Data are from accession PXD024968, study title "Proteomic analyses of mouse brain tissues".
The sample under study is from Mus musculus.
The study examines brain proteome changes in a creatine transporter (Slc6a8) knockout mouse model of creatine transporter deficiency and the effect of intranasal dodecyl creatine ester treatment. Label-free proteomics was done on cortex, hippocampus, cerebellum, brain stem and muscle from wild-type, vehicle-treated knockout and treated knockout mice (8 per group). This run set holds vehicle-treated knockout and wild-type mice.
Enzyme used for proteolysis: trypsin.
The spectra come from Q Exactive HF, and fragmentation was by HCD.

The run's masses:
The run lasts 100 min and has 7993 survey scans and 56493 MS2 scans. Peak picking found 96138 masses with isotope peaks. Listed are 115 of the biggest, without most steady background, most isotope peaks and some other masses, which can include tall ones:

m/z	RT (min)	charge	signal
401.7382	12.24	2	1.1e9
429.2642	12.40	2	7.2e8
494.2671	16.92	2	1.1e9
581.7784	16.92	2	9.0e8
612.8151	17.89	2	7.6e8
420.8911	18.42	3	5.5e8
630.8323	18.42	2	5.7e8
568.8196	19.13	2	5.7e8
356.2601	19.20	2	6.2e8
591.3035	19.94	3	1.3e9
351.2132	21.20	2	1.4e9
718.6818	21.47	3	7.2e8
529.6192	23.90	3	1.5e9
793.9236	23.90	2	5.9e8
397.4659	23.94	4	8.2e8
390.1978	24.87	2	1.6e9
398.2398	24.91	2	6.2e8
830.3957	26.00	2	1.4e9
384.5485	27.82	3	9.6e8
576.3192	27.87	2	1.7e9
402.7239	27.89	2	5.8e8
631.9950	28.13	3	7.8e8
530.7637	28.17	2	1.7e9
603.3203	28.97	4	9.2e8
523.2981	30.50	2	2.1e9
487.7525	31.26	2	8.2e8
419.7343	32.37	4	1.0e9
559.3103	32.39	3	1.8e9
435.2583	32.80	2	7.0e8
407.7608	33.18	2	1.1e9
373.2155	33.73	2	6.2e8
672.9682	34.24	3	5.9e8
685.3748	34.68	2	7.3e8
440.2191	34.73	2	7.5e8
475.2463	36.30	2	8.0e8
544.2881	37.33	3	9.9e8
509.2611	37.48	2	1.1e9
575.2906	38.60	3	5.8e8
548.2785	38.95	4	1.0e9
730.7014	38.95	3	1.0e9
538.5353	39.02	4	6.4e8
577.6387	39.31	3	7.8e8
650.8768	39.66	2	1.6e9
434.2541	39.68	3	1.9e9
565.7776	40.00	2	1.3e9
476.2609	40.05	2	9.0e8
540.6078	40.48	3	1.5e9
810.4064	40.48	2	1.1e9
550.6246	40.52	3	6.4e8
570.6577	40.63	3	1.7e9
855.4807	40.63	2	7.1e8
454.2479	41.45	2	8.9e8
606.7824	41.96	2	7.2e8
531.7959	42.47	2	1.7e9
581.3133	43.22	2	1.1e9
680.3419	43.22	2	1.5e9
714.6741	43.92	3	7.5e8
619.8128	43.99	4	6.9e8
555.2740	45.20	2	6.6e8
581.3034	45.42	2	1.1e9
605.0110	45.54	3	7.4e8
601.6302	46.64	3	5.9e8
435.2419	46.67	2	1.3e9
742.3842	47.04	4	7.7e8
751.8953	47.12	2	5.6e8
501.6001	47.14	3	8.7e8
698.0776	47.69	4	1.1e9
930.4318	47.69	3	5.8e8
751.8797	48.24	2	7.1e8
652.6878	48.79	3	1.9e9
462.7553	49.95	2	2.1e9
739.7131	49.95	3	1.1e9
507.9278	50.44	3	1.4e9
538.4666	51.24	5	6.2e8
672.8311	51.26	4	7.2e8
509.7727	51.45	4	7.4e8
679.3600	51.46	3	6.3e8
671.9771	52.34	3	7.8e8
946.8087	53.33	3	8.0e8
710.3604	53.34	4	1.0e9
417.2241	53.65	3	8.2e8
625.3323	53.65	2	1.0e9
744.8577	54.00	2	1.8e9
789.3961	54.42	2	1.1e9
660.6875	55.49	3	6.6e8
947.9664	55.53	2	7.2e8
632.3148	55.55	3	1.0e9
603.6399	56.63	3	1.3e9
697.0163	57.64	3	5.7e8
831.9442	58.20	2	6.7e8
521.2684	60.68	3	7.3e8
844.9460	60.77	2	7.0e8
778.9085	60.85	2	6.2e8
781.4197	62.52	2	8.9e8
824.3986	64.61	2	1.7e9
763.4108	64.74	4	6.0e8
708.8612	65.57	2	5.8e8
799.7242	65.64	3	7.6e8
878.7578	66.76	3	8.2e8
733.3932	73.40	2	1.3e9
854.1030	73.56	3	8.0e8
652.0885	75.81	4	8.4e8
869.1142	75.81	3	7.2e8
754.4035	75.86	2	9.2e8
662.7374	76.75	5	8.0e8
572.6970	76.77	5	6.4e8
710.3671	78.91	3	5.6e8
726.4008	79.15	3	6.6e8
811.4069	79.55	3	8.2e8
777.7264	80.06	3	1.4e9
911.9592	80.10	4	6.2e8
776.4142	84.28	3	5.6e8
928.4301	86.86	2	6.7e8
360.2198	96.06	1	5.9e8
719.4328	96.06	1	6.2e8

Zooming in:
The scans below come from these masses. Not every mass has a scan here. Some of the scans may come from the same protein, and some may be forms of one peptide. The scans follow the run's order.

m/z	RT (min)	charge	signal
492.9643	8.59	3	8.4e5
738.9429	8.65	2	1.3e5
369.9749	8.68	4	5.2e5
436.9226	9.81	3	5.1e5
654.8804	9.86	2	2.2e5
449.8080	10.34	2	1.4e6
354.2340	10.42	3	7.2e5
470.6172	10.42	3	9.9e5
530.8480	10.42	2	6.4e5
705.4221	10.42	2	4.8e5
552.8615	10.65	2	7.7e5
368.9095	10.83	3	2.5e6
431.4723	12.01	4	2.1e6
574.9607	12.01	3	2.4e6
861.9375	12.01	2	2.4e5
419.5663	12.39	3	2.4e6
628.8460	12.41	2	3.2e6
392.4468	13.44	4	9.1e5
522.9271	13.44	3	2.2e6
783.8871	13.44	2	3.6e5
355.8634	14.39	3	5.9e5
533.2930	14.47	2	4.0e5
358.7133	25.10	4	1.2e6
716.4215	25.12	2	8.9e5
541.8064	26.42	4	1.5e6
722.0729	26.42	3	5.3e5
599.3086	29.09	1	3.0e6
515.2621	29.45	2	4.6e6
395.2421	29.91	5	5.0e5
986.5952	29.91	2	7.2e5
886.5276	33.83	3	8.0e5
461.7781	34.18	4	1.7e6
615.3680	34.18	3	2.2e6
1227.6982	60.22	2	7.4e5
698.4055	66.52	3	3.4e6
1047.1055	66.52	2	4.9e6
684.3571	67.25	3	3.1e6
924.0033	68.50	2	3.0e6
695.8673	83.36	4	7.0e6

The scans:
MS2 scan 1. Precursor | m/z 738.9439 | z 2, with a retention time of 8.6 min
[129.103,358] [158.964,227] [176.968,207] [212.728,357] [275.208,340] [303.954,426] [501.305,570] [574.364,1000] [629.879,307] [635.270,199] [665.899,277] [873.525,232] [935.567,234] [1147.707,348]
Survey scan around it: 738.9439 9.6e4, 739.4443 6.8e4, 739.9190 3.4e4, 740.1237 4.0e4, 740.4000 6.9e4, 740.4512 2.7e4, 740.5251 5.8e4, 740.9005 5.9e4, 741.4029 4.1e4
What each peak is: 275.208 [y(2) +KK]; 501.305 [y(4) +PE]; 1147.707 [y(10)]; 574.364 [y(10)^2+]; 665.899 [b(12)^2+]; 129.103 [y(1)-H2O]; 629.879 [y(11)-H2O^2+]
Proposed sequence: VTEPPKKPVPEKK
Confidence: probable, 90%
Runners-up: n/a
Source protein: Titin (Ttn, A2ASS6)

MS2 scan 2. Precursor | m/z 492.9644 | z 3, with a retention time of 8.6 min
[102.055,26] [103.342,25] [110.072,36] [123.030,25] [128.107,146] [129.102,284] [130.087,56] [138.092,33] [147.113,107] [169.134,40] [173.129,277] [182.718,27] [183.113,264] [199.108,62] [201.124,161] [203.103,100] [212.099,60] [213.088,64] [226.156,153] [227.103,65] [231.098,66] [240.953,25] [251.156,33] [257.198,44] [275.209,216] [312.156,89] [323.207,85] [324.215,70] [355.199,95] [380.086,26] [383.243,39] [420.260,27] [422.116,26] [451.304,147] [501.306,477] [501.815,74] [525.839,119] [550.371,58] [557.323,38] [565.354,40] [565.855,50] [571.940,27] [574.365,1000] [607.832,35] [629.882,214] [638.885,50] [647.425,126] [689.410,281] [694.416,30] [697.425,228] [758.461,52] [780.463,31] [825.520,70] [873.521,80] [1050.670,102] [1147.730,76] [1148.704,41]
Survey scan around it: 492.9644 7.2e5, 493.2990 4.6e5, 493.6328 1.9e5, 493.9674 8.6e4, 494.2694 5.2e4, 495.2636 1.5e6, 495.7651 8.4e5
Same neutral mass as scan 1, at another charge and at about the same time. The peaks in common include that scan's y(2), y(4), y(10) and y(10)^2+.
What each peak is: 147.113 [y(1) +K]; 275.209 [y(2) +K]; 501.306 [y(4) +PE]; 251.156 [y(4)^2+]; 697.425 [y(6) +PV]; 825.520 [y(7) +K]; 1050.670 [y(9) +PK]; 525.839 [y(9)^2+]; 1147.730 [y(10) +P]; 574.365 [y(10)^2+]; 383.243 [y(10)^3+]; 638.885 [y(11)^2+ +E]; 689.410 [y(12)^2+ +T]; 201.124 [b(2) +VT]; 780.463 [b(7)]; 129.102 [y(1)-H2O]; 130.087 [y(1)-NH3]; 257.198 [y(2)-H2O]; 565.354 [y(10)-H2O^2+]; 565.855 [y(10)-NH3^2+]; 629.882 [y(11)-H2O^2+]; 183.113 [b(2)-H2O]; 312.156 [b(3)-H2O]; 173.129 [a(2)]; 199.108 [EP-CO internal]; 203.103 [TE-CO internal]; 213.088 [TE-H2O internal]; 226.156 [PK internal]; 227.103 [EP internal]; 231.098 [TE internal]; 323.207 [PPK internal]; 355.199 [PEK internal]; 451.304 [PPKK internal]; 550.371 [PKKPV internal]; 647.425 [PPKKPV internal]; 102.055 [E immonium]
Proposed sequence: VTEPPKKPVPEKK
Confidence: confident, 99%
Runners-up: n/a
Source protein: Titin (Ttn, A2ASS6)

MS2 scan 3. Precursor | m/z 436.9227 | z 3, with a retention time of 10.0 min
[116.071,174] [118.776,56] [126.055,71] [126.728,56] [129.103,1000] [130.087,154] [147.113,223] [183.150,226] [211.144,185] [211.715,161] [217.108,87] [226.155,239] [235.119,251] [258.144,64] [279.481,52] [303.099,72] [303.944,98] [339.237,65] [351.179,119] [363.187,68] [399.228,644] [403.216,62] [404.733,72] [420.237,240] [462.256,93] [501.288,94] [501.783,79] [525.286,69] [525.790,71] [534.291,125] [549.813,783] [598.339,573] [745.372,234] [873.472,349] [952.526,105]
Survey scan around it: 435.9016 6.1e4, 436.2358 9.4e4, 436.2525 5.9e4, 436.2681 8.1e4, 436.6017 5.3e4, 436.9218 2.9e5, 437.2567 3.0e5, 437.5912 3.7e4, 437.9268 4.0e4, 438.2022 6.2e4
What each peak is: 147.113 [y(1) +K]; 363.187 [y(3) +SE]; 462.256 [y(4) +V]; 745.372 [y(7) +GPE]; 873.472 [y(8) +K]; 501.288 [y(9)^2+ +K]; 549.813 [y(10)^2+ +P]; 598.339 [y(11)^2+ +P]; 399.228 [y(11)^3+]; 211.144 [b(2) +IP]; 129.103 [y(1)-H2O]; 130.087 [y(1)-NH3]; 258.144 [y(2)-H2O]; 183.150 [a(2)]; 226.155 [PK internal]
Proposed sequence: IPPKKGPEVSEK
Confidence: confident, 99%
Runners-up: n/a
Source protein: Titin (Ttn, A2ASS6)

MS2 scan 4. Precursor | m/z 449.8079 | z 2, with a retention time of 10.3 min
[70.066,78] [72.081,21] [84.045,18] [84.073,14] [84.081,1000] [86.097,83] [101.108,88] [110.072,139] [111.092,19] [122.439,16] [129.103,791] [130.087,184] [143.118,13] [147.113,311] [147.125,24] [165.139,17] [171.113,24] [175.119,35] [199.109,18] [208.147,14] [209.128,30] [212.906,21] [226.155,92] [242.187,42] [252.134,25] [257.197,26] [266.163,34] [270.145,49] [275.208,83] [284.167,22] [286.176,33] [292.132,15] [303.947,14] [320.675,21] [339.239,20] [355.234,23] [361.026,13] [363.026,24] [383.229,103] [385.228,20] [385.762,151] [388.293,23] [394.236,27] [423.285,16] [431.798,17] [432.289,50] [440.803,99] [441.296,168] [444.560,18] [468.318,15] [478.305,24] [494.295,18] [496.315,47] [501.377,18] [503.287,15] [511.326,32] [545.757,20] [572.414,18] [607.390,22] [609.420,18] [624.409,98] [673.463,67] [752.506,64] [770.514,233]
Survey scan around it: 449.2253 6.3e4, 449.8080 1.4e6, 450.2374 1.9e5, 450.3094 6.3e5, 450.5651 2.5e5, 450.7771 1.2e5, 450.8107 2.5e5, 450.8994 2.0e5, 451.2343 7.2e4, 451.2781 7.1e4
What each peak is: 147.113 [y(1) +K]; 275.208 [y(2) +K]; 388.293 [y(3) +L]; 501.377 [y(4) +L]; 572.414 [y(5) +A]; 673.463 [y(6) +T]; 770.514 [y(7) +P]; 385.762 [y(7)^2+]; 226.155 [b(2) +KP]; 511.326 [b(5) +TAL]; 624.409 [b(6) +L]; 752.506 [b(7) +K]; 129.103 [y(1)-H2O]; 130.087 [y(1)-NH3]; 257.197 [y(2)-H2O]; 208.147 [b(2)-H2O]; 209.128 [b(2)-NH3]; 494.295 [b(5)-NH3]; 101.108 [a(1)]; 440.803 [p-H2O^2+]; 441.296 [p-NH3^2+]; 171.113 [PT-CO internal]; 199.109 [PT internal]; 242.187 [LK internal]; 252.134 [PTA-H2O internal]; 270.145 [PTA internal]; 286.176 [TAL internal]; 383.229 [PTAL internal]; 496.315 [PTALL internal]; 70.066 [P immonium]; 84.081 [K-NH3 immonium]; 86.097 [L/I immonium]
Proposed sequence: KPTALLKK
Confidence: confident, 99%
Runners-up: n/a
Source protein: Titin (Ttn, A2ASS6)

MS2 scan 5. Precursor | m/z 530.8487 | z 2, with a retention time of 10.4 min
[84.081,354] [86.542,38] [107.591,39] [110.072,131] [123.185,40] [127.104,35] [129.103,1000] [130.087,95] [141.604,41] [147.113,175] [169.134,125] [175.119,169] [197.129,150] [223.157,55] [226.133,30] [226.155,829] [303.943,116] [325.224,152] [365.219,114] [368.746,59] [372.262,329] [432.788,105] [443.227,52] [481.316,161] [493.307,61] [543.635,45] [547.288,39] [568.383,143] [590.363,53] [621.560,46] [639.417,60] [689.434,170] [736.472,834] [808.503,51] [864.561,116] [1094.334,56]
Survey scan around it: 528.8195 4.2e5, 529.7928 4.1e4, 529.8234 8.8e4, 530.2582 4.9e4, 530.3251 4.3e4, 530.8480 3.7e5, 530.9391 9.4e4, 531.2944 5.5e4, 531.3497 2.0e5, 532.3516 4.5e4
What each peak is: 147.113 [y(1) +K]; 372.262 [y(3) +PK]; 568.383 [y(5) +PV]; 639.417 [y(6) +A]; 736.472 [y(7) +P]; 368.746 [y(7)^2+]; 864.561 [y(8) +K]; 432.788 [y(8)^2+]; 481.316 [y(9)^2+ +P]; 197.129 [b(2) +VP]; 325.224 [b(3) +K]; 493.307 [b(5) +PA]; 590.363 [b(6) +P]; 689.434 [b(7) +V]; 129.103 [y(1)-H2O]; 130.087 [y(1)-NH3]; 169.134 [a(2)]; 226.155 [PK internal]; 365.219 [PAPV internal]; 84.081 [K-NH3 immonium]
Proposed sequence: VPKPAPVPKK
Confidence: confident, 99%
Runners-up: n/a
Source protein: Titin (Ttn, A2ASS6)

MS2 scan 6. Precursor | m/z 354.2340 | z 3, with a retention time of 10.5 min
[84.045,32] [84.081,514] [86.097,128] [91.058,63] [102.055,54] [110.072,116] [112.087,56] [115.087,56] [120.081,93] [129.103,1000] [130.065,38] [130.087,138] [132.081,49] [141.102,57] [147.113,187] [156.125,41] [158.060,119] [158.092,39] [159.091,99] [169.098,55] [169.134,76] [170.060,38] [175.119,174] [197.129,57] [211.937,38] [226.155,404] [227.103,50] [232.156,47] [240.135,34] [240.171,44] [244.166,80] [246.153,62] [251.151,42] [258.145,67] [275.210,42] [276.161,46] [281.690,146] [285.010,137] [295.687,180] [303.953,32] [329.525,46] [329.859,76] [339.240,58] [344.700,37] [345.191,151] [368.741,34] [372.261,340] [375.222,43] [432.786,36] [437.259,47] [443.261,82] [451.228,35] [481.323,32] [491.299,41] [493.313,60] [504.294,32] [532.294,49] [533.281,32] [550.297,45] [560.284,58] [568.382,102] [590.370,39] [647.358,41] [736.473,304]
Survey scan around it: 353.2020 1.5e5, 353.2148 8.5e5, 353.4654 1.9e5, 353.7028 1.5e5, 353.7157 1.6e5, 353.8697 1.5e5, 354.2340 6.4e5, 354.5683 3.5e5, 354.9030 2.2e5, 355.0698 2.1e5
The same neutral mass as scan 5, in a different charge state and at about the same time. Recurring here: that scan's b(5), b(6), y(1), y(3), y(5), y(7), y(7)^2+ and y(8)^2+.
What each peak is: 147.113 [y(1) +K]; 275.210 [y(2) +K]; 372.261 [y(3) +P]; 568.382 [y(5) +PV]; 736.473 [y(7) +PA]; 368.741 [y(7)^2+]; 432.786 [y(8)^2+ +K]; 197.129 [b(2) +VP]; 493.313 [b(5) +KPA]; 590.370 [b(6) +P]; 295.687 [b(6)^2+]; 129.103 [y(1)-H2O]; 130.087 [y(1)-NH3]; 169.134 [a(2)]; 491.299 [PKPAP internal]; 84.081 [K-NH3 immonium]
Proposed sequence: VPKPAPVPKK
Confidence: confident, 99%
Runners-up: n/a
Source protein: Titin (Ttn, A2ASS6)

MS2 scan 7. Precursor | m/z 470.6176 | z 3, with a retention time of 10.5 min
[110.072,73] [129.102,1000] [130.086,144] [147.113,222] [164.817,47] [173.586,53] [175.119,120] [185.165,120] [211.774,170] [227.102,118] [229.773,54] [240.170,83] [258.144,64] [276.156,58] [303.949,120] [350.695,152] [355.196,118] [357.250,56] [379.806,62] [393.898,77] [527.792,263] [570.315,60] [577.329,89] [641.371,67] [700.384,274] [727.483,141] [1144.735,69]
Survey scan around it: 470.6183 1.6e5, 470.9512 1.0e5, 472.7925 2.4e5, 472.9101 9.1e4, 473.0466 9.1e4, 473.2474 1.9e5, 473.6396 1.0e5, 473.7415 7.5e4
What each peak is: 147.113 [y(1) +K]; 276.156 [y(2) +E]; 700.384 [y(6)]; 350.695 [y(6)^2+]; 527.792 [y(9)^2+ +PEK]; 577.329 [y(10)^2+ +V]; 641.371 [y(11)^2+ +K]; 129.102 [b(2)^2+ +KK]; 130.086 [y(1)-NH3]; 258.144 [y(2)-H2O]; 240.170 [b(2)-NH3]; 227.102 [PE internal]; 355.196 [PEK internal]
Proposed sequence: KKVPEKPEVVEK
Confidence: confident, 99%
Runners-up: n/a
Source protein: Titin (Ttn, A2ASS6)

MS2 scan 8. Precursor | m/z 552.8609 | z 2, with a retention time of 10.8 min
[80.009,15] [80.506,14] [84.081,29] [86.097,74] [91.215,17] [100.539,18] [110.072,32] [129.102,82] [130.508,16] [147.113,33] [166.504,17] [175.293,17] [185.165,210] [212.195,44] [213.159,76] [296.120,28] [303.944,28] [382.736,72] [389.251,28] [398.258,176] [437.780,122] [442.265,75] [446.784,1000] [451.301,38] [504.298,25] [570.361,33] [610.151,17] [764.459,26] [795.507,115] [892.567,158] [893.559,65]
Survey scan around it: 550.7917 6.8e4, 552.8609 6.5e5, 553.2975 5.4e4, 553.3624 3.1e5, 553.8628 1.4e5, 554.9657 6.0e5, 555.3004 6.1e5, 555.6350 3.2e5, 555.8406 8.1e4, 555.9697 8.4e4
What each peak is: 147.113 [y(1) +K]; 442.265 [y(4) +PPT]; 570.361 [y(5) +K]; 795.507 [y(7) +PK]; 398.258 [y(7)^2+]; 892.567 [y(8) +P]; 446.784 [y(8)^2+]; 213.159 [b(2) +VI]; 129.102 [y(1)-H2O]; 437.780 [y(8)-H2O^2+]; 389.251 [b(4)-H2O]; 185.165 [a(2)]; 451.301 [PPKK internal]; 84.081 [K-NH3 immonium]; 86.097 [L/I immonium]
Proposed sequence: VIPPKKPPTK
Confidence: confident, 99%
Runners-up: n/a
Source protein: Titin (Ttn, A2ASS6)

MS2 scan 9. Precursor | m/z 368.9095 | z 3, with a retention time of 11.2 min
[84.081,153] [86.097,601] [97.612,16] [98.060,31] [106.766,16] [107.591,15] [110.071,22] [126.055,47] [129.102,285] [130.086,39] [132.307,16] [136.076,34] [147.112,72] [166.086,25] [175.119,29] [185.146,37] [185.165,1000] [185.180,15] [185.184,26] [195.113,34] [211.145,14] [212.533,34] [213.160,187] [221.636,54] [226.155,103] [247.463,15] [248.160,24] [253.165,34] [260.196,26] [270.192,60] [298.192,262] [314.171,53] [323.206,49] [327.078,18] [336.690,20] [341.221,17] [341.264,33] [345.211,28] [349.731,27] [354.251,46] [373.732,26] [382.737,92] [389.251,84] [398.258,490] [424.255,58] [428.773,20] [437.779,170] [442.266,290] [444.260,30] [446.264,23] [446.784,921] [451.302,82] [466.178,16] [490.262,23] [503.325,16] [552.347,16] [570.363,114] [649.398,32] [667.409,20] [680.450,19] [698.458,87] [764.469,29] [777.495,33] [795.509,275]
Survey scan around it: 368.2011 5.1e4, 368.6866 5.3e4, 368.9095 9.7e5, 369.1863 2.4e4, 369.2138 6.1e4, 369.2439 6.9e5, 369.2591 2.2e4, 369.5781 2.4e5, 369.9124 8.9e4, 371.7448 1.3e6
The same neutral mass as scan 8, in a different charge state and at about the same time. Shared peaks include scan 8's b(2), y(1), y(4), y(5), y(7), y(7)^2+ and y(8)^2+.
What each peak is: 147.112 [y(1) +K]; 248.160 [y(2) +T]; 345.211 [y(3) +P]; 442.266 [y(4) +P]; 221.636 [y(4)^2+]; 570.363 [y(5) +K]; 698.458 [y(6) +K]; 349.731 [y(6)^2+]; 795.509 [y(7) +P]; 398.258 [y(7)^2+]; 446.784 [y(8)^2+ +P]; 298.192 [y(8)^3+]; 503.325 [y(9)^2+ +I]; 213.160 [b(2) +VI]; 129.102 [y(1)-H2O]; 130.086 [y(1)-NH3]; 424.255 [y(4)-H2O]; 552.347 [y(5)-H2O]; 680.450 [y(6)-H2O]; 341.221 [y(6)-NH3^2+]; 777.495 [y(7)-H2O]; 437.779 [y(8)-H2O^2+]; 389.251 [b(4)-H2O]; 185.165 [a(2)]; 195.113 [PP internal]; 211.145 [IP internal]; 226.155 [PK internal]; 323.206 [PPK internal]; 354.251 [PKK internal]; 451.302 [PPKK internal]; 649.398 [PKKPPT internal]; 84.081 [K-NH3 immonium]; 86.097 [L/I immonium]
Proposed sequence: VIPPKKPPTK
Confidence: confident, 99%
Runners-up: n/a
Source protein: Titin (Ttn, A2ASS6)

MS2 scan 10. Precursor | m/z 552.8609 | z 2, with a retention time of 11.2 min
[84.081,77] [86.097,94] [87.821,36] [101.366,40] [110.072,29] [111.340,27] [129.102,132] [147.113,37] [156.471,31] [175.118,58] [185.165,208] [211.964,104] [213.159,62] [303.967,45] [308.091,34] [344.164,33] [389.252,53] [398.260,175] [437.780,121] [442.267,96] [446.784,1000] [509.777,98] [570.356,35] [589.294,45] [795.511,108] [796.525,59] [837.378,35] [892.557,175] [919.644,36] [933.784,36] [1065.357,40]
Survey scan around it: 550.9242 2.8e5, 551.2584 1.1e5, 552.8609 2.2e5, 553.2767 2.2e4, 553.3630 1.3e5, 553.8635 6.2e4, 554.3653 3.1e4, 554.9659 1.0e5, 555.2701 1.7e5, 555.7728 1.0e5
Same precursor as scan 8 and at about the same time. Recurring here: that scan's b(2), y(1), y(4), y(5), y(7), y(7)^2+, y(8) and y(8)^2+.
What each peak is: 147.113 [y(1) +K]; 442.267 [y(4) +PPT]; 570.356 [y(5) +K]; 795.511 [y(7) +PK]; 398.260 [y(7)^2+]; 892.557 [y(8) +P]; 446.784 [y(8)^2+]; 213.159 [b(2) +VI]; 129.102 [y(1)-H2O]; 437.780 [y(8)-H2O^2+]; 389.252 [b(4)-H2O]; 185.165 [a(2)]; 84.081 [K-NH3 immonium]; 86.097 [L/I immonium]
Proposed sequence: VIPPKKPPTK
Confidence: confident, 99%
Runners-up: n/a
Source protein: Titin (Ttn, A2ASS6)

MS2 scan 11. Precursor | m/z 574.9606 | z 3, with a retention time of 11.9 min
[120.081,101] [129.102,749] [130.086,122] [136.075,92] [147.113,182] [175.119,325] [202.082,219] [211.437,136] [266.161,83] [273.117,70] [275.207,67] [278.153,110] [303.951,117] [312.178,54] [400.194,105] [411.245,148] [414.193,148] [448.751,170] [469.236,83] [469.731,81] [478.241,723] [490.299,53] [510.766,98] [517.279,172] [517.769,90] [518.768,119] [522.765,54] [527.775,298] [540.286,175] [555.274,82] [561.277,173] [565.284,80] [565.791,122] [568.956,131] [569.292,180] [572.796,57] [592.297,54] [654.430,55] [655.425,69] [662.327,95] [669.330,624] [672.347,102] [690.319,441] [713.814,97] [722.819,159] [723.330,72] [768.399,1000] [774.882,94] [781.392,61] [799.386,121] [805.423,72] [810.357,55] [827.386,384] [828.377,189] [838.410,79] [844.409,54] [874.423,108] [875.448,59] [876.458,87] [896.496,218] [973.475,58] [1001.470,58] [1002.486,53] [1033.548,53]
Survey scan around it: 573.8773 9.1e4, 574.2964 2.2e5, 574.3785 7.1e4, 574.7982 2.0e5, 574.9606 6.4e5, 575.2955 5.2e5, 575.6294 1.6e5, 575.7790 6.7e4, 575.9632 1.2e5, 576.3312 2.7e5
What each peak is: 175.119 [y(1) +R]; 312.178 [y(2) +H]; 411.245 [y(3) +V]; 540.286 [y(4) +E]; 669.330 [y(5) +E]; 768.399 [y(6) +V]; 896.496 [y(7) +K]; 448.751 [y(7)^2+]; 1033.548 [y(8) +H]; 517.279 [y(8)^2+]; 561.277 [b(4)]; 690.319 [b(5) +E]; 827.386 [b(6) +H]; 414.193 [b(6)^2+]; 478.241 [b(7)^2+ +K]; 527.775 [b(8)^2+ +V]; 592.297 [b(9)^2+ +E]; 774.882 [b(12)^2+ +EVH]; 572.796 [y(9)-H2O^2+]; 810.357 [b(6)-NH3]; 469.236 [b(7)-H2O^2+]; 469.731 [b(7)-NH3^2+]; 518.768 [b(8)-H2O^2+]; 662.327 [a(5)]; 799.386 [a(6)]; 568.956 [p-H2O^3+]; 266.161 [HK internal]; 120.081 [F immonium]; 569.292 [p-H2O^3+ M+1]
Proposed sequence: RFQEEHKVEEVHR
Confidence: confident, 99%
Runners-up: n/a
Source protein: Titin (Ttn, A2ASS6)

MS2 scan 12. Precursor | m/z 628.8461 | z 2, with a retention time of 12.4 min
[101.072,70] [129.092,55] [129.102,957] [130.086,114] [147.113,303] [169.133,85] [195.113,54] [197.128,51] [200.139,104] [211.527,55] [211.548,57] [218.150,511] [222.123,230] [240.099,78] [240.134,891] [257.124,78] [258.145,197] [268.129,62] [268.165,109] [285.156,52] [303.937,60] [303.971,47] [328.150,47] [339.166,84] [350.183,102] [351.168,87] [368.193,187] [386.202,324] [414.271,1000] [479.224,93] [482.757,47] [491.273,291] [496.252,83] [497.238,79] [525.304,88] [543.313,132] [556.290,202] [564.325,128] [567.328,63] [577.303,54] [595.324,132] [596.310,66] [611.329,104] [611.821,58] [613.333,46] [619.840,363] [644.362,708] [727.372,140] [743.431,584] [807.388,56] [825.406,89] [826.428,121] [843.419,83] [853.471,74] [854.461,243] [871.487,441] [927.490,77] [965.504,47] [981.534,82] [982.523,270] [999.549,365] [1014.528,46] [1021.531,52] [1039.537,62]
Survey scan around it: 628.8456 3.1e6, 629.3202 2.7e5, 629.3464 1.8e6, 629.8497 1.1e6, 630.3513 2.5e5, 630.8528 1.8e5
What each peak is: 147.113 [y(1) +K]; 218.150 [y(2) +A]; 414.271 [y(4) +PV]; 543.313 [y(5) +E]; 644.362 [y(6) +T]; 743.431 [y(7) +V]; 871.487 [y(8) +Q]; 999.549 [y(9) +Q]; 564.325 [y(10)^2+ +K]; 258.145 [b(2) +EK]; 386.202 [b(3) +Q]; 613.333 [b(5) +QV]; 843.419 [b(7) +TE]; 1039.537 [b(9) +PV]; 129.102 [y(1)-H2O]; 130.086 [y(1)-NH3]; 200.139 [y(2)-H2O]; 525.304 [y(5)-H2O]; 853.471 [y(8)-H2O]; 854.461 [y(8)-NH3]; 981.534 [y(9)-H2O]; 982.523 [y(9)-NH3]; 491.273 [y(9)-H2O^2+]; 240.134 [b(2)-H2O]; 368.193 [b(3)-H2O]; 496.252 [b(4)-H2O]; 497.238 [b(4)-NH3]; 595.324 [b(5)-H2O]; 825.406 [b(7)-H2O]; 1021.531 [b(9)-H2O]; 619.840 [p-H2O^2+]; 169.133 [PV-CO internal]; 197.128 [PV internal]; 257.124 [QQ internal]; 268.165 [PVA internal]; 328.150 [TEP internal]; 101.072 [Q immonium]
Proposed sequence: EKQQVTEPVAK
Confidence: confident, 99%
Runners-up: n/a
Source protein: Titin (Ttn, A2ASS6)

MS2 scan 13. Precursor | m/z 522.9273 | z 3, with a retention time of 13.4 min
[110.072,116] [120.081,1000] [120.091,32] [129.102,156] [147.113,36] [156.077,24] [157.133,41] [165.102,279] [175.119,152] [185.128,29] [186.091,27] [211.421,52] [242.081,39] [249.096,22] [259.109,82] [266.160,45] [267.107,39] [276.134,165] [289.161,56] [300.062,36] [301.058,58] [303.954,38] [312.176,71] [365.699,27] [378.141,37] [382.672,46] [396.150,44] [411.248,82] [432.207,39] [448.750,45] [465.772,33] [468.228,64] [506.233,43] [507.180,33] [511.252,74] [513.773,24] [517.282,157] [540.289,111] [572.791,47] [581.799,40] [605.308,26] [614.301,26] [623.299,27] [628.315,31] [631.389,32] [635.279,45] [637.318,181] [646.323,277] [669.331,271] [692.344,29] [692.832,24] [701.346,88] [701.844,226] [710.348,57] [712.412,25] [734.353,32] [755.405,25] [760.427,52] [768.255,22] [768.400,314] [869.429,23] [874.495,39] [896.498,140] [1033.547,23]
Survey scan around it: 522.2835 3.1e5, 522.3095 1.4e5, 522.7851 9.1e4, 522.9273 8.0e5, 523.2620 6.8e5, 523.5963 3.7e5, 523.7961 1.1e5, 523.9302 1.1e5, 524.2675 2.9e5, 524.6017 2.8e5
Relative to scan 11, this peptide measures about 156.10 Da lighter. Shared peaks include that scan's y(3), y(4), y(5), y(6), y(7), y(7)^2+, y(8) and y(8)^2+.
What each peak is: 175.119 [y(1) +R]; 312.176 [y(2) +H]; 411.248 [y(3) +V]; 540.289 [y(4) +E]; 669.331 [y(5) +E]; 768.400 [y(6) +V]; 896.498 [y(7) +K]; 448.750 [y(7)^2+]; 1033.547 [y(8) +H]; 517.282 [y(8)^2+]; 581.799 [y(9)^2+ +E]; 646.323 [y(10)^2+ +E]; 710.348 [y(11)^2+ +Q]; 276.134 [b(2) +FQ]; 572.791 [y(9)-H2O^2+]; 637.318 [y(10)-H2O^2+]; 701.346 [y(11)-H2O^2+]; 701.844 [y(11)-NH3^2+]; 259.109 [b(2)-NH3]; 249.096 [EH-H2O internal]; 266.160 [HK internal]; 267.107 [EH internal]; 378.141 [EEH-H2O internal]; 396.150 [EEH internal]; 110.072 [H immonium]; 120.081 [F immonium]
Proposed sequence: FQEEHKVEEVHR
Confidence: confident, 99%
Runners-up: n/a
Source protein: Titin (Ttn, A2ASS6)

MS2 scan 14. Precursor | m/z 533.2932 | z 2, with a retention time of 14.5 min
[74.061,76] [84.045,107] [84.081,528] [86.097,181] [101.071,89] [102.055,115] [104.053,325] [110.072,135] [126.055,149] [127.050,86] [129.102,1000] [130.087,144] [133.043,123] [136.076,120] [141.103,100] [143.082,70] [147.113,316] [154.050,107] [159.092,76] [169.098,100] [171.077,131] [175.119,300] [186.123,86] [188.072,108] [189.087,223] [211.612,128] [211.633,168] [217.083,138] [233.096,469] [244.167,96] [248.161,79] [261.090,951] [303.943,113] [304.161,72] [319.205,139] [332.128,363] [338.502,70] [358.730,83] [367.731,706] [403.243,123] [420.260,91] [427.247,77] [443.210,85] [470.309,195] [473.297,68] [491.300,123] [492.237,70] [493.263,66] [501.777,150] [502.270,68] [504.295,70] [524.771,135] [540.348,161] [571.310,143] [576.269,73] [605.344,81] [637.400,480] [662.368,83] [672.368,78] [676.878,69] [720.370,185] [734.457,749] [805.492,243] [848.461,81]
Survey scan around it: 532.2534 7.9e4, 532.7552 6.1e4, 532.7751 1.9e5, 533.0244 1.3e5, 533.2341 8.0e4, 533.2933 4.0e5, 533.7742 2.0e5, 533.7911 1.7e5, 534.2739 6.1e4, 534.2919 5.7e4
What each peak is: 147.113 [y(1) +K]; 244.167 [y(2) +P]; 540.348 [y(5) +PKA]; 637.400 [y(6) +P]; 319.205 [y(6)^2+]; 734.457 [y(7) +P]; 367.731 [y(7)^2+]; 805.492 [y(8) +A]; 261.090 [b(2) +ME]; 332.128 [b(3) +A]; 129.102 [y(1)-H2O]; 130.087 [y(1)-NH3]; 233.096 [a(2)]; 524.771 [p-NH3^2+]; 141.103 [AP-CO internal]; 169.098 [AP internal]; 420.260 [PPPK internal]; 491.300 [PPPKA internal]; 84.045 [E-H2O immonium]; 84.081 [K-NH3 immonium]; 102.055 [E immonium]; 104.053 [M immonium]
Proposed sequence: MEAPPPKAPK
Confidence: confident, 99%
Runners-up: n/a
Source protein: Titin (Ttn, A2ASS6)

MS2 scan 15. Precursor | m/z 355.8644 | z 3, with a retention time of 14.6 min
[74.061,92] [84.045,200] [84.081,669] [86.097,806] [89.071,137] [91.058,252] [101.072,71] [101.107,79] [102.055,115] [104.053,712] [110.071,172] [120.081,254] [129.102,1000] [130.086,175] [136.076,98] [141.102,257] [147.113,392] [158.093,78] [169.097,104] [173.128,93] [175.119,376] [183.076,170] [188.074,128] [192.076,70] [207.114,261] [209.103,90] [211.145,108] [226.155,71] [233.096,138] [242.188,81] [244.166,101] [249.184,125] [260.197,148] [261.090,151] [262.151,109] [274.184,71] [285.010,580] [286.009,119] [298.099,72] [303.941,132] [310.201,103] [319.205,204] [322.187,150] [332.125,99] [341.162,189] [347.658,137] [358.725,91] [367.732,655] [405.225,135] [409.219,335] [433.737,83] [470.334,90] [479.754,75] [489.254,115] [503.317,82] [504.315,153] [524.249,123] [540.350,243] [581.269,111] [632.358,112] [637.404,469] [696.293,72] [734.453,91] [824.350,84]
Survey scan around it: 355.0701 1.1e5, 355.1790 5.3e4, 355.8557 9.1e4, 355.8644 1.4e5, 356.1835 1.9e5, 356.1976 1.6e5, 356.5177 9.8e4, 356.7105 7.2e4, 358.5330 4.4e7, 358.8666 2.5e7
The same neutral mass as scan 14, in a different charge state and at about the same time. Recurring here: scan 14's b(3), y(1), y(2), y(5), y(6), y(6)^2+, y(7) and y(7)^2+.
What each peak is: 147.113 [y(1) +K]; 74.061 [y(1)^2+]; 244.166 [y(2) +P]; 540.350 [y(5) +PKA]; 637.404 [y(6) +P]; 319.205 [y(6)^2+]; 734.453 [y(7) +P]; 367.732 [y(7)^2+]; 261.090 [b(2) +ME]; 332.125 [b(3) +A]; 129.102 [y(1)-H2O]; 130.086 [y(1)-NH3]; 226.155 [y(2)-H2O]; 233.096 [a(2)]; 84.045 [E-H2O immonium]; 84.081 [K-NH3 immonium]; 101.107 [K immonium]; 102.055 [E immonium]; 104.053 [M immonium]
Proposed sequence: MEAPPPKAPK
Confidence: confident, 99%
Runners-up: n/a
Source protein: Titin (Ttn, A2ASS6)
Likely also present: LKQDGDSFR, 3+, precursor 355.85. Ions: 175.119 [y(1)]; 242.188 [b(2)]; 322.187 [y(2)]; 409.219 [y(3)]; 524.249 [y(4)]; 581.269 [y(5)]; 696.293 [y(6)]; 824.350 [y(7)]

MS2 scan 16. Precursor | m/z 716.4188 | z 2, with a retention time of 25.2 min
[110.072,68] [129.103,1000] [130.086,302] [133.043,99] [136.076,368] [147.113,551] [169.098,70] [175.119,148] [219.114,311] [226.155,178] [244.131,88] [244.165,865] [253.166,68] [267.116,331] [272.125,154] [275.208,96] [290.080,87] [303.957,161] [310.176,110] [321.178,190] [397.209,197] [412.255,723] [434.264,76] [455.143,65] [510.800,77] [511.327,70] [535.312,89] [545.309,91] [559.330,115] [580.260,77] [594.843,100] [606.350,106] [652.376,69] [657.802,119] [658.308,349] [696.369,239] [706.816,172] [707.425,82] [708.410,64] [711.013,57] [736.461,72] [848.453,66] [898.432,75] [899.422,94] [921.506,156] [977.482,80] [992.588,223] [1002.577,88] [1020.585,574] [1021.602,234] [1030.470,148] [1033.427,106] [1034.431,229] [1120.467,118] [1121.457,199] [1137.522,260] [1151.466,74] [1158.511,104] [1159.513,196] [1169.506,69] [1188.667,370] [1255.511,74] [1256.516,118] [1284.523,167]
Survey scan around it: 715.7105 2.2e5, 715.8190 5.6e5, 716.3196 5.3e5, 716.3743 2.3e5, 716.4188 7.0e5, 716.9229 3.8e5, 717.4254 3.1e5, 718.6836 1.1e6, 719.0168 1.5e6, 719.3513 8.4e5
What each peak is: 147.113 [y(1) +K]; 244.165 [y(2) +P]; 412.255 [y(4) +PA]; 511.327 [y(5) +V]; 736.461 [y(7) +PK]; 696.369 [b(6)]; 397.209 [b(7)^2+ +P]; 921.506 [b(8) +K]; 1020.585 [b(9) +V]; 510.800 [b(9)^2+]; 559.330 [b(10)^2+ +P]; 1188.667 [b(11) +A]; 594.843 [b(11)^2+]; 129.103 [y(1)-H2O]; 130.086 [y(1)-NH3]; 226.155 [y(2)-H2O]; 253.166 [b(2)-NH3]; 1002.577 [b(9)-H2O]; 992.588 [a(9)]; 707.425 [p-H2O^2+]
Proposed sequence: IRAPEEPKVPAPK
Confidence: confident, 99%
Runners-up: n/a
Source protein: Titin (Ttn, A2ASS6)
Likely also present: YMC(cam)ENQATISSK, 2+, precursor 716.32. Ions: 321.178 [y(3)]; 434.264 [y(4)]; 455.143 [b(3)]; 535.312 [y(5)]; 606.350 [y(6)]; 848.453 [y(8)]; 1137.522 [y(10)]

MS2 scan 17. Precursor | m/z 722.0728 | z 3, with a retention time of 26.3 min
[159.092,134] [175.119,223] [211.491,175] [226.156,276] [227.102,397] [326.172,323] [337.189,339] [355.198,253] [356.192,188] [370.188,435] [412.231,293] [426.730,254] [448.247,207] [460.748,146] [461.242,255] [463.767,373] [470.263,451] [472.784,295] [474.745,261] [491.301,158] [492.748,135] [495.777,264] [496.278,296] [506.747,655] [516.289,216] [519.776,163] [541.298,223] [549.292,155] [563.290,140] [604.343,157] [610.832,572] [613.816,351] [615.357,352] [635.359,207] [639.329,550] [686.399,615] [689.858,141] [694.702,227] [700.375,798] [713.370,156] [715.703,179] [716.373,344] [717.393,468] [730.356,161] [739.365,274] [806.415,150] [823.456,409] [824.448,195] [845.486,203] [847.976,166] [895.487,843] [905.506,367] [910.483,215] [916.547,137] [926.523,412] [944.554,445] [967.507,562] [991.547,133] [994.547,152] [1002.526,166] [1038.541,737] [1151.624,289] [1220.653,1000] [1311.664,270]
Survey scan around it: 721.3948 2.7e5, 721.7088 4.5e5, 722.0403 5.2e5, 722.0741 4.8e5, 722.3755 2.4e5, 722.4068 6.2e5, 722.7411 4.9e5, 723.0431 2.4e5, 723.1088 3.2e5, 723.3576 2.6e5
What each peak is: 470.263 [y(4)]; 541.298 [y(5) +A]; 895.487 [y(8) +PKE]; 448.247 [y(8)^2+]; 994.547 [y(9) +V]; 1220.653 [y(11) +PE]; 610.832 [y(11)^2+]; 905.506 [y(17)^2+]; 226.156 [b(2) +KP]; 355.198 [b(3) +E]; 717.393 [b(7)]; 845.486 [b(8) +K]; 944.554 [b(9) +V]; 472.784 [b(9)^2+]; 635.359 [b(12)^2+ +PEV]; 847.976 [b(16)^2+]; 337.189 [b(3)-H2O]; 700.375 [b(7)-NH3]; 326.172 [VPE internal]; 491.301 [PPPAK internal]
Proposed sequence: KPEPPPAKVPEVPKEAPPEK
Confidence: probable, 90%
Runners-up: n/a
Source protein: Titin (Ttn, A2ASS6)
Likely also present: RINM(ox)AHLC(cam)IAGSHAVNGVAR, 3+, precursor 721.71. Ions: 175.119 [y(1)]; 516.289 [y(5)]; 615.357 [y(6)]; 739.365 [b(6)]; 823.456 [y(8)]; 910.483 [y(9)]; 967.507 [y(10)]; 1038.541 [y(11)]; 1151.624 [y(12)]; 1311.664 [y(13)]

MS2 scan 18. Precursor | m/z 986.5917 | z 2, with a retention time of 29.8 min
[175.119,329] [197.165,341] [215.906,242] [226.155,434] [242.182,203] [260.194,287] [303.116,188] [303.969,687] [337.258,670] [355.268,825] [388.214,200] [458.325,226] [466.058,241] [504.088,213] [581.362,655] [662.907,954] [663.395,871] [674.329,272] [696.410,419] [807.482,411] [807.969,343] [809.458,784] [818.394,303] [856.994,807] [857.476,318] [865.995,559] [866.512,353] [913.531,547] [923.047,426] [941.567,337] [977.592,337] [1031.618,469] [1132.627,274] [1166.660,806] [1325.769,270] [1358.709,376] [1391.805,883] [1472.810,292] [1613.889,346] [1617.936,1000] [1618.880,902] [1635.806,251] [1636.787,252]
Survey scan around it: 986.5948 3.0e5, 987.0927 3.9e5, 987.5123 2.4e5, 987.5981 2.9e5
What each peak is: 260.194 [y(2) +LK]; 458.325 [y(4) +VV]; 941.567 [y(8)]; 1166.660 [y(10) +PQ]; 1391.805 [y(12) +PK]; 696.410 [y(12)^2+]; 1617.936 [y(14) +PE]; 809.458 [y(14)^2+]; 865.995 [y(15)^2+ +L]; 242.182 [b(2) +KL]; 355.268 [b(3) +L]; 581.362 [b(5) +PE]; 1031.618 [b(9)]; 1613.889 [b(14)]; 856.994 [b(15)^2+ +V]; 913.531 [b(16)^2+ +L]; 857.476 [y(15)-NH3^2+]; 337.258 [b(3)-H2O]; 977.592 [p-H2O^2+]; 226.155 [PK internal]
Proposed sequence: KLLPEPKPQPKEEVVLK
Confidence: confident, 99%
Runners-up: n/a
Source protein: Titin (Ttn, A2ASS6)

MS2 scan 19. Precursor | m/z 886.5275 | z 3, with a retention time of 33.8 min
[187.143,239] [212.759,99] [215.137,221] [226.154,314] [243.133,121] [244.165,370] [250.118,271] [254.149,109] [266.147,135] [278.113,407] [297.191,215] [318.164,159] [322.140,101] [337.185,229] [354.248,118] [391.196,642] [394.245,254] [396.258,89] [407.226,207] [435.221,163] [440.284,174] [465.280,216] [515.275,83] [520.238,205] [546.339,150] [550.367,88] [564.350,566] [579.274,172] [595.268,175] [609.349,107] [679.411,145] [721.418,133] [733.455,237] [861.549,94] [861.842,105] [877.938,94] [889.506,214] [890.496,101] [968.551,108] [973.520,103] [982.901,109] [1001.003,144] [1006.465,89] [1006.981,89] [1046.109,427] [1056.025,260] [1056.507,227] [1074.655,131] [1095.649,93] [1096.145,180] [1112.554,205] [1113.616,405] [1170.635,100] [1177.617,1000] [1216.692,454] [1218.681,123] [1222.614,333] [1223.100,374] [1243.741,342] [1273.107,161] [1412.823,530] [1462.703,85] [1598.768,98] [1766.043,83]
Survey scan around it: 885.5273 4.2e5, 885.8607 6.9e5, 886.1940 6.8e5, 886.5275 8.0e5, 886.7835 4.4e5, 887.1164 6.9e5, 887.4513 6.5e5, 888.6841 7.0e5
What each peak is: 244.165 [y(2) +PK]; 440.284 [y(4) +PV]; 733.455 [y(7) +PPV]; 861.549 [y(8) +K]; 1216.692 [y(11) +PEE]; 1412.823 [y(13) +PV]; 1766.043 [y(16) +PKK]; 1046.109 [y(19)^2+ +PEV]; 1095.649 [y(20)^2+ +V]; 1243.741 [y(23)^2+ +PAK]; 861.842 [y(24)^3+ +P]; 266.147 [b(3) +APP]; 337.185 [b(4) +A]; 465.280 [b(5) +K]; 564.350 [b(6) +V]; 889.506 [b(9) +PEV]; 226.154 [y(2)-H2O]; 546.339 [b(6)-H2O]; 968.551 [b(10)-H2O]; 297.191 [PAK internal]; 354.248 [PKK internal]; 394.245 [PPAK internal]; 396.258 [PAKV internal]; 550.367 [PKKPV internal]; 679.411 [PEVPKK internal]; 1096.145 [y(20)^2+ M+1]
Proposed sequence: APPAKVPEVPKKPVPEEKPPVPVPK isolated at M+3
Confidence: confident, 99%
Runners-up: n/a
Source protein: Titin (Ttn, A2ASS6)

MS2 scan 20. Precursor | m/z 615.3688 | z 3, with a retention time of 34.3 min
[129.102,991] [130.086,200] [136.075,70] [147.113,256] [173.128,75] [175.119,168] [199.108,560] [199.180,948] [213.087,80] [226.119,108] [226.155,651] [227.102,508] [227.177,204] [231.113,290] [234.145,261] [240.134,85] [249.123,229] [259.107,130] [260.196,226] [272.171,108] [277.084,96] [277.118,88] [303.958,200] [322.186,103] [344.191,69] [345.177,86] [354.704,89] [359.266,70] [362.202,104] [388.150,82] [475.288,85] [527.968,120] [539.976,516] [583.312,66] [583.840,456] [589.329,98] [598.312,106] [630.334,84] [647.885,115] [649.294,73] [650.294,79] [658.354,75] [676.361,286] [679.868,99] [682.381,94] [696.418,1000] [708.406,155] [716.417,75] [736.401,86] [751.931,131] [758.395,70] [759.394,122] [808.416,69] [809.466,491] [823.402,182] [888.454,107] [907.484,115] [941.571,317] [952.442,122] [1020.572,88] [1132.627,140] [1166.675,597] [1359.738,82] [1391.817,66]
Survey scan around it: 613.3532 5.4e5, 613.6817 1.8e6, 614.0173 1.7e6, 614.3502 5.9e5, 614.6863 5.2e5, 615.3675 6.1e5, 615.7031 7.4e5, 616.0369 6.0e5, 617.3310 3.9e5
Against scan 18, this peptide measures about 128.08 Da lighter. Shared peaks include scan 18's y(2), y(8), y(10), y(12), y(12)^2+ and y(14)^2+. Shifted by that mass: scan 18's b(3) to 227.177 (b(2) here).
What each peak is: 147.113 [y(1) +K]; 260.196 [y(2) +L]; 359.266 [y(3) +V]; 716.417 [y(6) +EEV]; 941.571 [y(8) +PK]; 1166.675 [y(10) +PQ]; 583.840 [y(10)^2+]; 647.885 [y(11)^2+ +K]; 1391.817 [y(12) +P]; 696.418 [y(12)^2+]; 809.466 [y(14)^2+ +PE]; 539.976 [y(14)^3+]; 227.177 [b(2) +LL]; 129.102 [y(1)-H2O]; 130.086 [y(1)-NH3]; 751.931 [y(13)-H2O^2+]; 199.180 [a(2)]; 583.312 [PKEEV internal]; 682.381 [PKEEVV internal]
Proposed sequence: LLPEPKPQPKEEVVLK
Confidence: confident, 99%
Runners-up: n/a
Source protein: Titin (Ttn, A2ASS6)

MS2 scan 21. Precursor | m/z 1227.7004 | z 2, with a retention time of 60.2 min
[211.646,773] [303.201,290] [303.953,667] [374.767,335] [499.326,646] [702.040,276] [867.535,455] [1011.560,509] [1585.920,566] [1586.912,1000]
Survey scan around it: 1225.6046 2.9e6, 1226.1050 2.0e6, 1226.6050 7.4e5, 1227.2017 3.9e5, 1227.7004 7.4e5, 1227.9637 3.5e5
What each peak is: 303.201 [y(3) +VGK]; 499.326 [y(5) +PV]; 867.535 [y(9)]; 1585.920 [y(17)]; 1586.912 [y(17) M+1]
Proposed sequence: TMKAPPIEPAPTPIAAPVTAPVVGK isolated at M+1
Confidence: possible, 60%
Runners-up: n/a
Source protein: Titin (Ttn, A2ASS6), if the peptide is right

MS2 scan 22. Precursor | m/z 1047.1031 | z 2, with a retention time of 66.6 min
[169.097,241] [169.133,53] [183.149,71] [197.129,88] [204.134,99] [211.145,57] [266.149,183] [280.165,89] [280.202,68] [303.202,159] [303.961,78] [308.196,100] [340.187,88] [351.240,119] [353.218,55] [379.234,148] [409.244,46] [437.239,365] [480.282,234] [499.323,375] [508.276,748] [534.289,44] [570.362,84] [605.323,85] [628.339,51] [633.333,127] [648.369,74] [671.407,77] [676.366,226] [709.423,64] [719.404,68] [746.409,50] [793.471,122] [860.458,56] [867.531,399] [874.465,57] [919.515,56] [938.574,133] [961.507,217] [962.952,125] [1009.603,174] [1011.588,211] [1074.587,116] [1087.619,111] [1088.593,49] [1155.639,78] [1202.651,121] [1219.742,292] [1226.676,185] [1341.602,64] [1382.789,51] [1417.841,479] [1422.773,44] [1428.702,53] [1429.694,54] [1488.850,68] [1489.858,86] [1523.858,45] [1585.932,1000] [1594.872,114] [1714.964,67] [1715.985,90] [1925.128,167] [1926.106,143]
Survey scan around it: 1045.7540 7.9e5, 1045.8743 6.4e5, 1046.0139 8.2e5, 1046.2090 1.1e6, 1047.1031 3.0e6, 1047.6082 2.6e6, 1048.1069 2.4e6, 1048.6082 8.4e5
What each peak is: 204.134 [y(2) +GK]; 303.202 [y(3) +V]; 499.323 [y(5) +PV]; 570.362 [y(6) +A]; 671.407 [y(7) +T]; 867.531 [y(9) +PV]; 938.574 [y(10) +A]; 1009.603 [y(11) +A]; 1219.742 [y(13) +PI]; 1417.841 [y(15) +PT]; 709.423 [y(15)^2+]; 1585.932 [y(17) +PA]; 793.471 [y(17)^2+]; 1714.964 [y(18) +E]; 1925.128 [y(20) +PI]; 1011.588 [y(21)^2+ +P]; 169.097 [b(2) +AP]; 266.149 [b(3) +P]; 379.234 [b(4) +I]; 508.276 [b(5) +E]; 605.323 [b(6) +P]; 676.366 [b(7) +A]; 874.465 [b(9) +PT]; 1155.639 [b(12) +PIA]; 1226.676 [b(13) +A]; 1523.858 [b(16) +PVT]; 1594.872 [b(17) +A]; 351.240 [a(4)]; 480.282 [a(5)]; 648.369 [a(7)]; 169.133 [PV-CO internal]; 183.149 [PI-CO internal]; 197.129 [PV internal]; 211.145 [PI internal]; 308.196 [PPI internal]; 340.187 [PIE internal]; 353.218 [PIAA internal]; 409.244 [PTPI internal]; 437.239 [PPIE internal]; 534.289 [PPIEP internal]
Proposed sequence: APPIEPAPTPIAAPVTAPVVGK
Confidence: confident, 99%
Runners-up: n/a
Source protein: Titin (Ttn, A2ASS6)

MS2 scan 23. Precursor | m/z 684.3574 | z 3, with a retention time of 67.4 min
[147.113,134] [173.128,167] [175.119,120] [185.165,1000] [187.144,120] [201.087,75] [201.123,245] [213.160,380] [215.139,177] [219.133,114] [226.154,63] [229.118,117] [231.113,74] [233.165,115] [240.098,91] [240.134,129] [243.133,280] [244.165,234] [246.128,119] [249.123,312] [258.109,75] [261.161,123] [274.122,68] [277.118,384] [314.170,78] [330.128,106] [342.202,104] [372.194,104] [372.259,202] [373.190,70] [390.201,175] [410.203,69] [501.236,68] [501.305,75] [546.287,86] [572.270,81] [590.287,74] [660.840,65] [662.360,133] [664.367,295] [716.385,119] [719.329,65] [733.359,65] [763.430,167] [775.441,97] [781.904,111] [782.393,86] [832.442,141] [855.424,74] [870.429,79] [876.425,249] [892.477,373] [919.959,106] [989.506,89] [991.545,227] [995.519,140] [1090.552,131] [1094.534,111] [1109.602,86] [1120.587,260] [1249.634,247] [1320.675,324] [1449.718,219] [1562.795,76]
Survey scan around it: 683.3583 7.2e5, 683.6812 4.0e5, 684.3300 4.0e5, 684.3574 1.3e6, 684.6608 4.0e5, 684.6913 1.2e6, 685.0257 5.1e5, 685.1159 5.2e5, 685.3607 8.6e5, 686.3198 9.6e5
What each peak is: 147.113 [y(1) +K]; 244.165 [y(2) +P]; 372.259 [y(3) +K]; 501.305 [y(4) +E]; 664.367 [y(5) +Y]; 763.430 [y(6) +V]; 892.477 [y(7) +E]; 991.545 [y(8) +V]; 1120.587 [y(9) +E]; 1249.634 [y(10) +E]; 1320.675 [y(11) +A]; 660.840 [y(11)^2+]; 1449.718 [y(12) +E]; 1562.795 [y(13) +L]; 781.904 [y(13)^2+]; 855.424 [y(14)^2+ +F]; 919.959 [y(15)^2+ +E]; 213.160 [b(2) +VI]; 342.202 [b(3) +E]; 226.154 [y(2)-H2O]; 185.165 [a(2)]; 201.087 [EA internal]; 201.123 [EV-CO internal]; 215.139 [IE-CO internal]; 229.118 [EV internal]; 233.165 [FL-CO internal]; 243.133 [IE internal]; 249.123 [EF-CO internal]; 261.161 [FL internal]; 277.118 [EF internal]; 314.170 [LEA internal]; 330.128 [EAE internal]; 372.194 [IEF-H2O internal]; 390.201 [IEF internal]
Proposed sequence: VIEFLEAEEVEVYEKPK
Confidence: confident, 99%
Runners-up: n/a
Source protein: Titin (Ttn, A2ASS6)

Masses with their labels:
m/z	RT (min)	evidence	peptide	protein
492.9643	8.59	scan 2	VTEPPKKPVPEKK	Ttn
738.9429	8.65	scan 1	VTEPPKKPVPEKK	Ttn
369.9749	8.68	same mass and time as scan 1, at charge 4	VTEPPKKPVPEKK	Ttn
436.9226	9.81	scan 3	IPPKKGPEVSEK	Ttn
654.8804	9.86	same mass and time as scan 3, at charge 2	IPPKKGPEVSEK	Ttn
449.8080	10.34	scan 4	KPTALLKK	Ttn
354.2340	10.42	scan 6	VPKPAPVPKK	Ttn
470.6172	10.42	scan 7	KKVPEKPEVVEK	Ttn
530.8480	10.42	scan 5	VPKPAPVPKK	Ttn
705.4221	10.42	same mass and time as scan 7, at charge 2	KKVPEKPEVVEK	Ttn
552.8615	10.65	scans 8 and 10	VIPPKKPPTK	Ttn
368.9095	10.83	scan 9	VIPPKKPPTK	Ttn
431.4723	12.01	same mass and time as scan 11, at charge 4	RFQEEHKVEEVHR	Ttn
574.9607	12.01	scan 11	RFQEEHKVEEVHR	Ttn
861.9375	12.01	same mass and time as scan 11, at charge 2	RFQEEHKVEEVHR	Ttn
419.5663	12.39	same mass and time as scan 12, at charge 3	EKQQVTEPVAK	Ttn
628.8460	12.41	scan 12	EKQQVTEPVAK	Ttn
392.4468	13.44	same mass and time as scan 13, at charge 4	FQEEHKVEEVHR	Ttn
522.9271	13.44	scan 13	FQEEHKVEEVHR	Ttn
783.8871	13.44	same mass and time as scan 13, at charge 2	FQEEHKVEEVHR	Ttn
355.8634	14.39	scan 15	MEAPPPKAPK	Ttn
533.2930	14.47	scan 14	MEAPPPKAPK	Ttn
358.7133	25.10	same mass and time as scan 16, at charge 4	IRAPEEPKVPAPK	Ttn
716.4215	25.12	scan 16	IRAPEEPKVPAPK	Ttn
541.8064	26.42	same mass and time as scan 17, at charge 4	KPEPPPAKVPEVPKEAPPEK	Ttn
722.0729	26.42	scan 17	KPEPPPAKVPEVPKEAPPEK	Ttn
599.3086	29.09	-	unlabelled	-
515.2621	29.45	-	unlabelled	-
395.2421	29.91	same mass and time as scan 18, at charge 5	KLLPEPKPQPKEEVVLK	Ttn
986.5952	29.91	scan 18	KLLPEPKPQPKEEVVLK	Ttn
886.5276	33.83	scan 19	APPAKVPEVPKKPVPEEKPPVPVPK isolated at M+3	Ttn
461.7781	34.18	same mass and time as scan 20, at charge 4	LLPEPKPQPKEEVVLK	Ttn
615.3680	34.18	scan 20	LLPEPKPQPKEEVVLK	Ttn
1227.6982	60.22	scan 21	TMKAPPIEPAPTPIAAPVTAPVVGK isolated at M+1 (uncertain)	Ttn, if the peptide is right
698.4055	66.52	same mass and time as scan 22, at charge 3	APPIEPAPTPIAAPVTAPVVGK	Ttn
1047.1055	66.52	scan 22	APPIEPAPTPIAAPVTAPVVGK	Ttn
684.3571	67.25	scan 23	VIEFLEAEEVEVYEKPK	Ttn
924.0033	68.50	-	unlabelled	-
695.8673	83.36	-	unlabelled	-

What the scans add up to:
- Scans 1, 2, 3, 4, 5, 6, 7, 8, 9, 10, 11, 12, 13, 14, 15, 16, 17, 18, 19, 20, 22 and 23: 17 peptides of Titin (Ttn, A2ASS6). These scans cover residues 10732-10742, 10903-10927, 10977-10994, 11083-11092, 11342-11393, 11417-11429, 12356-12368, 12376-12395, 12697-12708, 12725-12741 and 12824-12845 of its 35213 residues. Scan 21 may belong here too.